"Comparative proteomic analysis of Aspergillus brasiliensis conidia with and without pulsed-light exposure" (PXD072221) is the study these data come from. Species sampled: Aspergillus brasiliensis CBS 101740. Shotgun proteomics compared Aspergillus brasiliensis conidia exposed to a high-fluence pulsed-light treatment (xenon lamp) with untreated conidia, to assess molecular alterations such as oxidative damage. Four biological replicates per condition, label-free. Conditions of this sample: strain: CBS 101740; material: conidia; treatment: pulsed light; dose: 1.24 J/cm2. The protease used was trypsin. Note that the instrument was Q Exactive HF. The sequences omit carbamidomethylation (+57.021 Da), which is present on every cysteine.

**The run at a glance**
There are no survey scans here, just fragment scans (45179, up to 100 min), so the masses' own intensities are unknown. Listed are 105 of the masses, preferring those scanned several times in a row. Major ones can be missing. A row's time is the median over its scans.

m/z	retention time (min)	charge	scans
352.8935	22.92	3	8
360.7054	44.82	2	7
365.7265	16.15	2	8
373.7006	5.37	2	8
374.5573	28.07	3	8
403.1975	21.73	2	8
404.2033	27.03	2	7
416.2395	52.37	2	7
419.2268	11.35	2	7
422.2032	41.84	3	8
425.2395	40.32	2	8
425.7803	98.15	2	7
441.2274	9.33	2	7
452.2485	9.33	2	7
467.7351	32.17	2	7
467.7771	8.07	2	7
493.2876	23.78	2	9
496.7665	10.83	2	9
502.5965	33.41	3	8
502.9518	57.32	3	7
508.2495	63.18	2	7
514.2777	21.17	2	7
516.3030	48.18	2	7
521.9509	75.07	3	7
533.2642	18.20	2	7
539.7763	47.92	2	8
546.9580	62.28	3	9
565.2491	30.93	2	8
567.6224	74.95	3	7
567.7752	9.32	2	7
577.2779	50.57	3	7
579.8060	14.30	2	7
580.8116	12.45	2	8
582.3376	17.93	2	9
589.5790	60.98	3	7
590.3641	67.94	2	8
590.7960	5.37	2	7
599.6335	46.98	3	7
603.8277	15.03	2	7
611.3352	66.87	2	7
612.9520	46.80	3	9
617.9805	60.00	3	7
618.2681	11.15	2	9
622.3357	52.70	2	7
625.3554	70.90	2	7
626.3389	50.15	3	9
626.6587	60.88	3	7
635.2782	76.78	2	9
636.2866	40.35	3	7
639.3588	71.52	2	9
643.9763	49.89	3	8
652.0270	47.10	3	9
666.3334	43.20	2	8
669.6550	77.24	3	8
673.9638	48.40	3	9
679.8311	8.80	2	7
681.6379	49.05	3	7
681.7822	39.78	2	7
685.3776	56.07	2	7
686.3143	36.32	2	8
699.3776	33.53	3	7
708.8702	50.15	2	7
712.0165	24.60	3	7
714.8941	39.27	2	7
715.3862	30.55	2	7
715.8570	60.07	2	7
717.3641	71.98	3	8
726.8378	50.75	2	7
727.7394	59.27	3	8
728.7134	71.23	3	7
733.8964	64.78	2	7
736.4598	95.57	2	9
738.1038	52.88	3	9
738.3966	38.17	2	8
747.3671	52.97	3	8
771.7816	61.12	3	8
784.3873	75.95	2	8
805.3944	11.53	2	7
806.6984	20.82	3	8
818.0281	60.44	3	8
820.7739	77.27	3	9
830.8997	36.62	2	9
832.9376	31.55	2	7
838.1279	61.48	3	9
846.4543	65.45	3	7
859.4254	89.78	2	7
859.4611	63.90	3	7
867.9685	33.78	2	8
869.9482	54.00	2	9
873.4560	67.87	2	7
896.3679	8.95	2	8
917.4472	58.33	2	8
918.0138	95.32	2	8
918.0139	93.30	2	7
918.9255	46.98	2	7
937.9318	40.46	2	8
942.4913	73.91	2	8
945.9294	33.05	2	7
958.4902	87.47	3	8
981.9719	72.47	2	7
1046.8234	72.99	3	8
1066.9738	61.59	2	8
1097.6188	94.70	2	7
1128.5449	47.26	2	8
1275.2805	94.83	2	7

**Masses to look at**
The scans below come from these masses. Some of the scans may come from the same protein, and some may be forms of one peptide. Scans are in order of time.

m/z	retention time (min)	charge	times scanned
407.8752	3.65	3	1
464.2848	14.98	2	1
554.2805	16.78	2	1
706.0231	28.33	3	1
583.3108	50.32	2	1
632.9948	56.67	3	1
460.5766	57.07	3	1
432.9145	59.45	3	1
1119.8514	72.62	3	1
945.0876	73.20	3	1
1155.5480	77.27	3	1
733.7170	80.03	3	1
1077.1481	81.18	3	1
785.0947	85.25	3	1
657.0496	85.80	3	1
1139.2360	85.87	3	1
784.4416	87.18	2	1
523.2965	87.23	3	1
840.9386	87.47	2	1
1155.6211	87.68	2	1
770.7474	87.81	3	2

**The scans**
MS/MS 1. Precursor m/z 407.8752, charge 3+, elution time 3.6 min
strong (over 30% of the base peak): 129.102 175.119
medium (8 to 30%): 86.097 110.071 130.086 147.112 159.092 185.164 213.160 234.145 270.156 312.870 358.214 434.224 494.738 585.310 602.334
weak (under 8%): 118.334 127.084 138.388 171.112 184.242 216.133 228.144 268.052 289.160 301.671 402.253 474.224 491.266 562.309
Candidate peptides: {"SKEEWKAESK": 0.99}
From: Large ribosomal subunit protein uL18 C-terminal eukaryotes domain-containing protein (ASPBRDRAFT_205847, A0A1L9UQ42)
Assigned peaks: y1 = 147.112, y2 = 234.145, y4 = 434.224, b2 = 216.133, b4 = 474.224, b8++ = 494.738, y1-H2O = 129.102, y1-NH3 = 130.086, Imm-W = 159.092

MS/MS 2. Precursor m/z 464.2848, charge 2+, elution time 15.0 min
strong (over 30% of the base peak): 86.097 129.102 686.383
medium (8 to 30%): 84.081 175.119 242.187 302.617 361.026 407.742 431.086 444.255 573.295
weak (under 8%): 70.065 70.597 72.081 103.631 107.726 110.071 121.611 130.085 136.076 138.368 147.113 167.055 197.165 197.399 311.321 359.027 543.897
Candidate peptides: {"LKLEPTAR": 0.99}
From: Dolichyl-diphosphooligosaccharide--protein glycosyltransferase subunit WBP1 (ASPBRDRAFT_54336, A0A1L9ULH1)
Assigned peaks: y1 = 175.119, y4 = 444.255, y5 = 573.295, y6 = 686.383, y7++ = 407.742, b2 = 242.187, Imm-P = 70.065, Imm-K-NH3 = 84.081, Imm-L/I = 86.097

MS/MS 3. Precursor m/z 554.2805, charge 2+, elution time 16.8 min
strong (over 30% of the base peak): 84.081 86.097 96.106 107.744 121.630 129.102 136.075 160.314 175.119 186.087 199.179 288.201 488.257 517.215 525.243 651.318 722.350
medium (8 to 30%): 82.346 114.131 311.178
Candidate peptides: {"GGASIAYANQR": 0.95}
From: Kelch repeat protein (ASPBRDRAFT_47288, A0A1L9U9N0)
Assigned peaks: y1 = 175.119, y4 = 488.257, y5 = 651.318, y6 = 722.350, b3 = 186.087, Imm-L/I = 86.097, Imm-Y = 136.075

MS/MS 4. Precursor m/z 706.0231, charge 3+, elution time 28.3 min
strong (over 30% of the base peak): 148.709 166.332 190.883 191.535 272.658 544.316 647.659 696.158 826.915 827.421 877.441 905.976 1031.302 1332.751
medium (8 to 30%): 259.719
Candidate peptides: {"SAFGTNGNVGLRDPADPSKGR": 0.90}
From: arginine--tRNA ligase (ASPBRDRAFT_26772, A0A1L9UXA7)
Assigned peaks: y5 = 544.316, y5++ = 272.658, y8 = 827.421, y16++ = 826.915, y17++ = 877.441

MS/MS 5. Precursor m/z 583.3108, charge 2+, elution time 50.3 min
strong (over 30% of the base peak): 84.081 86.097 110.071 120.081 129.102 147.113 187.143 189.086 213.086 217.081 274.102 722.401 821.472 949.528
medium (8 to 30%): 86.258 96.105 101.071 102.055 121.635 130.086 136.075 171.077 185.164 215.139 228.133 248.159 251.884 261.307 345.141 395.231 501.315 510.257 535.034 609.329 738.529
Candidate peptides: {"SEGAVIVDFTK": 0.99}
From: arginine--tRNA ligase (ASPBRDRAFT_26772, A0A1L9UXA7)
Assigned peaks: y1 = 147.113, y2 = 248.159, y3 = 395.231, y4 = 510.257, y5 = 609.329, y6 = 722.401, y7 = 821.472, y9 = 949.528, b2 = 217.081, b3 = 274.102, b4 = 345.141, y1-H2O = 129.102, y1-NH3 = 130.086, a2 = 189.086, int. GAV = 228.133, Imm-K-NH3 = 84.081, Imm-L/I = 86.097, Imm-E = 102.055, Imm-F = 120.081

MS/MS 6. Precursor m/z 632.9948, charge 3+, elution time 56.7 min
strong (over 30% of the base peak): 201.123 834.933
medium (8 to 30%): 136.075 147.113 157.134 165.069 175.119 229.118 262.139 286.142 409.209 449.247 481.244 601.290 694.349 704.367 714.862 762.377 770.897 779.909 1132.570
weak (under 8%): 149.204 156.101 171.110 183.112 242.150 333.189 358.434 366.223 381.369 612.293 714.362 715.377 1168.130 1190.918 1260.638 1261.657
Candidate peptides: {"DIGAILEREEAYKFDK": 0.90}
From: arginine--tRNA ligase (ASPBRDRAFT_26772, A0A1L9UXA7)
Assigned peaks: y1 = 147.113, y2 = 262.139, y3 = 409.209, y11++ = 714.362, y12++ = 770.897, y14++ = 834.933, b2 = 229.118, b3 = 286.142, a2 = 201.123, int. IGA = 242.150, Imm-Y = 136.075, y11++ 13C = 714.862

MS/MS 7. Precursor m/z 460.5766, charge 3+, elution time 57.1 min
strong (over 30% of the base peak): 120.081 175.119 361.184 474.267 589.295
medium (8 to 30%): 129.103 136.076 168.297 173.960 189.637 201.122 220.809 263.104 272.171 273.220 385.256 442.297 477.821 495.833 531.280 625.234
Candidate peptides: {"SDKLSLFDLGER": 0.90}
From: Dolichyl-diphosphooligosaccharide--protein glycosyltransferase subunit WBP1 (ASPBRDRAFT_54336, A0A1L9ULH1)
Assigned peaks: y1 = 175.119, y3 = 361.184, y4 = 474.267, y5 = 589.295, b5 = 531.280, int. LS = 201.122, int. FD = 263.104, Imm-F = 120.081

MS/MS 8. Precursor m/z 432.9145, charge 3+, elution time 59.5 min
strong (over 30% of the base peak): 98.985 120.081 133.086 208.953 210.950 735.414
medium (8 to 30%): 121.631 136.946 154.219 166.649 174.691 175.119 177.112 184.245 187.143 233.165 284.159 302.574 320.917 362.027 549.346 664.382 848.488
Candidate peptides: {"IFSTIADVFKR": 0.99}
From: Histidine--tRNA ligase, mitochondrial (ASPBRDRAFT_119964, A0A1L9USG8)
Assigned peaks: y1 = 175.119, y4 = 549.346, y5 = 664.382, y6 = 735.414, y7 = 848.488, a2 = 233.165, Imm-F = 120.081

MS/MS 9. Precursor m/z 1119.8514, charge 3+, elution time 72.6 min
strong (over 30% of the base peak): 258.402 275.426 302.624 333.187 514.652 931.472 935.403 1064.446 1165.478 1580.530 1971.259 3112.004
Candidate peptides: {"KLGLDEQFPGVEEADGEYTLTEAAETDDGTR as its M+1 isotope": 0.60}
From: Large ribosomal subunit protein uL18 C-terminal eukaryotes domain-containing protein (ASPBRDRAFT_205847, A0A1L9UQ42), if the peptide is right
Assigned peaks: y3 = 333.187, y9 = 935.403, y10 = 1064.446

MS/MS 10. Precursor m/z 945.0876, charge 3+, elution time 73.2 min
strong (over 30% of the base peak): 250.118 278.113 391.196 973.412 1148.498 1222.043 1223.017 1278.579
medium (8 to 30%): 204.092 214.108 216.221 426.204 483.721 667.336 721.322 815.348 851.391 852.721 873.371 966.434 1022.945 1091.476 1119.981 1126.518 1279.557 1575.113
Candidate peptides: {"NYIFGGHVAEYMEGLADDDEERFR": 0.90}
From: Large ribosomal subunit protein uL18 C-terminal eukaryotes domain-containing protein (ASPBRDRAFT_205847, A0A1L9UQ42)
Assigned peaks: y6 = 851.391, y6++ = 426.204, y7 = 966.434, y7++ = 483.721, y14++ = 873.371, y16++ = 973.412, y17++ = 1022.945, y18++ = 1091.476, y19++ = 1119.981, y20++ = 1148.498, y21++ = 1222.043, y22++ = 1278.579, y22+++ = 852.721, b2 = 278.113, b3 = 391.196, a2 = 250.118

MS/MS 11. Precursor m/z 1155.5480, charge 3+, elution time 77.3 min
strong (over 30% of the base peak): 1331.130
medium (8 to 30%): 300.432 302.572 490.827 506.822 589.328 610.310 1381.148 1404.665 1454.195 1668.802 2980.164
Candidate peptides: {"GASDGGIFVPHSESRFPGFDIESEELDAETLR": 0.60}
From: Large ribosomal subunit protein uL18 C-terminal eukaryotes domain-containing protein (ASPBRDRAFT_205847, A0A1L9UQ42), if the peptide is right
Assigned peaks: y5 = 589.328, y12 = 1404.665, y23++ = 1331.130, y25++ = 1454.195, y30++ = 1668.802, b26++ = 1381.148

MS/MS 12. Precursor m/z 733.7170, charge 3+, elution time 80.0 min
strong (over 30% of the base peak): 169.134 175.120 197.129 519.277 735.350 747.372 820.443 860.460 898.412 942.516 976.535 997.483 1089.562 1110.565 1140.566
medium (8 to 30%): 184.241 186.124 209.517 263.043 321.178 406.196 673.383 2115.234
Candidate peptides: {"FTNRDIITQIVYSEISGDK": 0.90}
From: Large ribosomal subunit protein uL18 C-terminal eukaryotes domain-containing protein (ASPBRDRAFT_205847, A0A1L9UQ42)
Assigned peaks: y4 = 406.196, y7 = 735.350, y8 = 898.412, y9 = 997.483, y10 = 1110.565, b6 = 747.372, b7 = 860.460, b9 = 1089.562

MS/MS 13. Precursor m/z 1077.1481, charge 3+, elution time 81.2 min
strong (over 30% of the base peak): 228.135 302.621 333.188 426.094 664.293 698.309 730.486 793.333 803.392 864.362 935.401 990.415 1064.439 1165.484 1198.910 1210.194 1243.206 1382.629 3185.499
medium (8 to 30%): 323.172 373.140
Candidate peptides: {"LGLDEQFPGVEEADGEYTLTEAAETDDGTR as its M+1 isotope": 0.90}
From: Large ribosomal subunit protein uL18 C-terminal eukaryotes domain-containing protein (ASPBRDRAFT_205847, A0A1L9UQ42)
Assigned peaks: y3 = 333.188, y6 = 664.293, y7 = 793.333, y8 = 864.362, y9 = 935.401, y10 = 1064.439, y11 = 1165.484, b7 = 803.392

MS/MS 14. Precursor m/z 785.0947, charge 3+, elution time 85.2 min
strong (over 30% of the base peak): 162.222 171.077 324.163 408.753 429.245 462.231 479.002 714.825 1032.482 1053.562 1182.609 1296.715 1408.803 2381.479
Candidate peptides: {"STTPSAISSLLLELDLHLATDR": 0.60}
From: Dolichyl-diphosphooligosaccharide--protein glycosyltransferase subunit WBP1 (ASPBRDRAFT_54336, A0A1L9ULH1), if the peptide is right
Assigned peaks: y4 = 462.231, y9 = 1053.562, y10 = 1182.609, y12 = 1408.803, b2-H2O = 171.077

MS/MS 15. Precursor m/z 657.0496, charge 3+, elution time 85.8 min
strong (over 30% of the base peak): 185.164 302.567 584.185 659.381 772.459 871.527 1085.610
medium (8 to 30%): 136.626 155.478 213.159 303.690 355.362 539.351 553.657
Candidate peptides: {"VIEGLGTTIDVVLSNGILR": 0.90}
From: Eukaryotic translation initiation factor 5B (ASPBRDRAFT_193814, A0A1L9UTS9)
Assigned peaks: y6 = 659.381, y7 = 772.459, y8 = 871.527, y10 = 1085.610, b2 = 213.159, a2 = 185.164

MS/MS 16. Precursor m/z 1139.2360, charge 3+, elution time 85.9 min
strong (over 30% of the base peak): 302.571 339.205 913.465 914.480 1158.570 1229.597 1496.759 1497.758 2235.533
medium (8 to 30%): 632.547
Candidate peptides: {"GLDYYTGVIYEVVTEGSAPAVASSAPEAQNVQK as its M+2 isotope": 0.60}
From: Histidine--tRNA ligase, mitochondrial (ASPBRDRAFT_119964, A0A1L9USG8), if the peptide is right
Assigned peaks: y8 = 913.465, y11 = 1158.570, y12 = 1229.597, y15 = 1496.759, int. APAV = 339.205, y15 13C = 1497.758

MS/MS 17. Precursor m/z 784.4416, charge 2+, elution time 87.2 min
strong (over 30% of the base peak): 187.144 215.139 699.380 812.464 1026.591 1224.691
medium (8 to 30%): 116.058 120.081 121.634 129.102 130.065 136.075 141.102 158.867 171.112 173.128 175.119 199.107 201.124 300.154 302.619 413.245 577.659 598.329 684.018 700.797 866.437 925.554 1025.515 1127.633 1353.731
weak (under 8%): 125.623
Candidate peptides: {"TLEPTTILTYLFR": 0.99}
From: arginine--tRNA ligase (ASPBRDRAFT_26772, A0A1L9UXA7)
Assigned peaks: y1 = 175.119, y4 = 598.329, y5 = 699.380, y6 = 812.464, y7 = 925.554, y8 = 1026.591, y9 = 1127.633, y10 = 1224.691, y11 = 1353.731, b2 = 215.139, a2 = 187.144, int. PT-CO = 171.112, int. PT = 199.107, int. PTT = 300.154, Imm-F = 120.081, Imm-Y = 136.075

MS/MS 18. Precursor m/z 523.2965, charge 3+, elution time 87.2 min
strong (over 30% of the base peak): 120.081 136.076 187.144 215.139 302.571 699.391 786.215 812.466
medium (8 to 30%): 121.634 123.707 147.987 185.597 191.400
The same neutral mass as scan 17, at another charge and at about the same time. Recurring here: scan 17's b2, y5 and y6.
Candidate peptides: {"TLEPTTILTYLFR": 0.90}
From: arginine--tRNA ligase (ASPBRDRAFT_26772, A0A1L9UXA7)
Assigned peaks: y5 = 699.391, y6 = 812.466, b2 = 215.139, a2 = 187.144, Imm-F = 120.081, Imm-Y = 136.076

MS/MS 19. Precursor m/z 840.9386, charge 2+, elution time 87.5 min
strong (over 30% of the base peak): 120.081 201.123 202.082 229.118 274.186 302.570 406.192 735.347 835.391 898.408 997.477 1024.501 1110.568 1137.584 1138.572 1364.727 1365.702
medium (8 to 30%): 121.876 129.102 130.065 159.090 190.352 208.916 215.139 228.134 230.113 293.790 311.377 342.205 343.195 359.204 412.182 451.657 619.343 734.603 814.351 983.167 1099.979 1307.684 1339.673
Compared with scan 12, the neutral mass is about 518.27 Da lighter. The peaks in common include scan 12's y4, y7, y8, y9 and y10.
Candidate peptides: {"DIITQIVYSEISGDK": 0.99}
From: Large ribosomal subunit protein uL18 C-terminal eukaryotes domain-containing protein (ASPBRDRAFT_205847, A0A1L9UQ42)
Assigned peaks: y4 = 406.192, y7 = 735.347, y8 = 898.408, y9 = 997.477, y10 = 1110.568, y12 = 1339.673, b2 = 229.118, b3 = 342.205, y1-H2O = 129.102, a2 = 201.123, int. ITQ = 343.195

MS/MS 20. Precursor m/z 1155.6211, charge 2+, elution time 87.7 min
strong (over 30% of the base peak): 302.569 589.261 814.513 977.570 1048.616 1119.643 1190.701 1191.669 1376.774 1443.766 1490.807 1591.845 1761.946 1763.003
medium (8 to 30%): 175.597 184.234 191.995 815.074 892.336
Candidate peptides: {"YGITNGLTNWAAAYATGLLLAR": 0.90}
From: Large ribosomal subunit protein uL18 C-terminal eukaryotes domain-containing protein (ASPBRDRAFT_205847, A0A1L9UQ42)
Assigned peaks: y8 = 814.513, y9 = 977.570, y10 = 1048.616, y11 = 1119.643, y12 = 1190.701, y13 = 1376.774, y14 = 1490.807, y15 = 1591.845, y17 = 1761.946, b6-NH3 = 589.261

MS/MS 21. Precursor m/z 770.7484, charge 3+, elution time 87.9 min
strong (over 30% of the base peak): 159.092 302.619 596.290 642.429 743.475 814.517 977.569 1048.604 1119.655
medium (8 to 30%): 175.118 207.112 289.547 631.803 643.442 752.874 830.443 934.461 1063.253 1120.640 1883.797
The same neutral mass as scan 20, in a different charge state and at about the same time. Shared peaks include that scan's y8, y9, y10 and y11.
Candidate peptides: {"YGITNGLTNWAAAYATGLLLAR": 0.90}
From: Large ribosomal subunit protein uL18 C-terminal eukaryotes domain-containing protein (ASPBRDRAFT_205847, A0A1L9UQ42)
Assigned peaks: y1 = 175.118, y6 = 642.429, y7 = 743.475, y8 = 814.517, y9 = 977.569, y10 = 1048.604, y11 = 1119.655, b9 = 934.461, Imm-W = 159.092

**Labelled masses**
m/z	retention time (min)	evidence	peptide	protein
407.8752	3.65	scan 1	SKEEWKAESK	Large ribosomal subunit protein uL18 C-terminal eukaryotes domain-containing protein (A0A1L9UQ42)
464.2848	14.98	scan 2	LKLEPTAR	Dolichyl-diphosphooligosaccharide--protein glycosyltransferase subunit WBP1 (A0A1L9ULH1)
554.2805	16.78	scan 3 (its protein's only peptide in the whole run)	GGASIAYANQR	Kelch repeat protein (A0A1L9U9N0) (rests on one peptide)
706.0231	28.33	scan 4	SAFGTNGNVGLRDPADPSKGR	arginine--tRNA ligase (A0A1L9UXA7)
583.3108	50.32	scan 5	SEGAVIVDFTK	arginine--tRNA ligase (A0A1L9UXA7)
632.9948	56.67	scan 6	DIGAILEREEAYKFDK	arginine--tRNA ligase (A0A1L9UXA7)
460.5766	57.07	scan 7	SDKLSLFDLGER	Dolichyl-diphosphooligosaccharide--protein glycosyltransferase subunit WBP1 (A0A1L9ULH1)
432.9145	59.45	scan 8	IFSTIADVFKR	Histidine--tRNA ligase, mitochondrial (A0A1L9USG8)
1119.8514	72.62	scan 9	KLGLDEQFPGVEEADGEYTLTEAAETDDGTR as its M+1 isotope (uncertain)	Large ribosomal subunit protein uL18 C-terminal eukaryotes domain-containing protein (A0A1L9UQ42), if the peptide is right
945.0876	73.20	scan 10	NYIFGGHVAEYMEGLADDDEERFR	Large ribosomal subunit protein uL18 C-terminal eukaryotes domain-containing protein (A0A1L9UQ42)
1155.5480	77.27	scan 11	GASDGGIFVPHSESRFPGFDIESEELDAETLR (uncertain)	Large ribosomal subunit protein uL18 C-terminal eukaryotes domain-containing protein (A0A1L9UQ42), if the peptide is right
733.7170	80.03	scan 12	FTNRDIITQIVYSEISGDK	Large ribosomal subunit protein uL18 C-terminal eukaryotes domain-containing protein (A0A1L9UQ42)
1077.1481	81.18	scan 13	LGLDEQFPGVEEADGEYTLTEAAETDDGTR as its M+1 isotope	Large ribosomal subunit protein uL18 C-terminal eukaryotes domain-containing protein (A0A1L9UQ42)
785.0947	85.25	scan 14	STTPSAISSLLLELDLHLATDR (uncertain)	Dolichyl-diphosphooligosaccharide--protein glycosyltransferase subunit WBP1 (A0A1L9ULH1), if the peptide is right
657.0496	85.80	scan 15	VIEGLGTTIDVVLSNGILR	Eukaryotic translation initiation factor 5B (A0A1L9UTS9)
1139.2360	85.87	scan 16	GLDYYTGVIYEVVTEGSAPAVASSAPEAQNVQK as its M+2 isotope (uncertain)	Histidine--tRNA ligase, mitochondrial (A0A1L9USG8), if the peptide is right
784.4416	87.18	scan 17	TLEPTTILTYLFR	arginine--tRNA ligase (A0A1L9UXA7)
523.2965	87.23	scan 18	TLEPTTILTYLFR	arginine--tRNA ligase (A0A1L9UXA7)
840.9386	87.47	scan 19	DIITQIVYSEISGDK	Large ribosomal subunit protein uL18 C-terminal eukaryotes domain-containing protein (A0A1L9UQ42)
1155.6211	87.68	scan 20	YGITNGLTNWAAAYATGLLLAR	Large ribosomal subunit protein uL18 C-terminal eukaryotes domain-containing protein (A0A1L9UQ42)
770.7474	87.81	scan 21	YGITNGLTNWAAAYATGLLLAR	Large ribosomal subunit protein uL18 C-terminal eukaryotes domain-containing protein (A0A1L9UQ42)

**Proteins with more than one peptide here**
- Scans 1, 10, 12, 13, 19, 20 and 21: 6 peptides of Large ribosomal subunit protein uL18 C-terminal eukaryotes domain-containing protein (ASPBRDRAFT_205847, A0A1L9UQ42). These scans cover residues 59-77, 90-111, 117-146, 204-227 and 270-279 of its 304 residues. Scans 9 and 11 may belong here too.
- Scans 2 and 7: 2 peptides of Dolichyl-diphosphooligosaccharide--protein glycosyltransferase subunit WBP1 (ASPBRDRAFT_54336, A0A1L9ULH1). These scans cover residues 60-71 and 357-364 of its 458 residues. Scan 14 may belong here too.
- Scans 4, 5, 6, 17 and 18: 4 peptides of arginine--tRNA ligase (ASPBRDRAFT_26772, A0A1L9UXA7). These scans cover residues 134-154, 356-366, 390-405 and 583-595 of its 646 residues.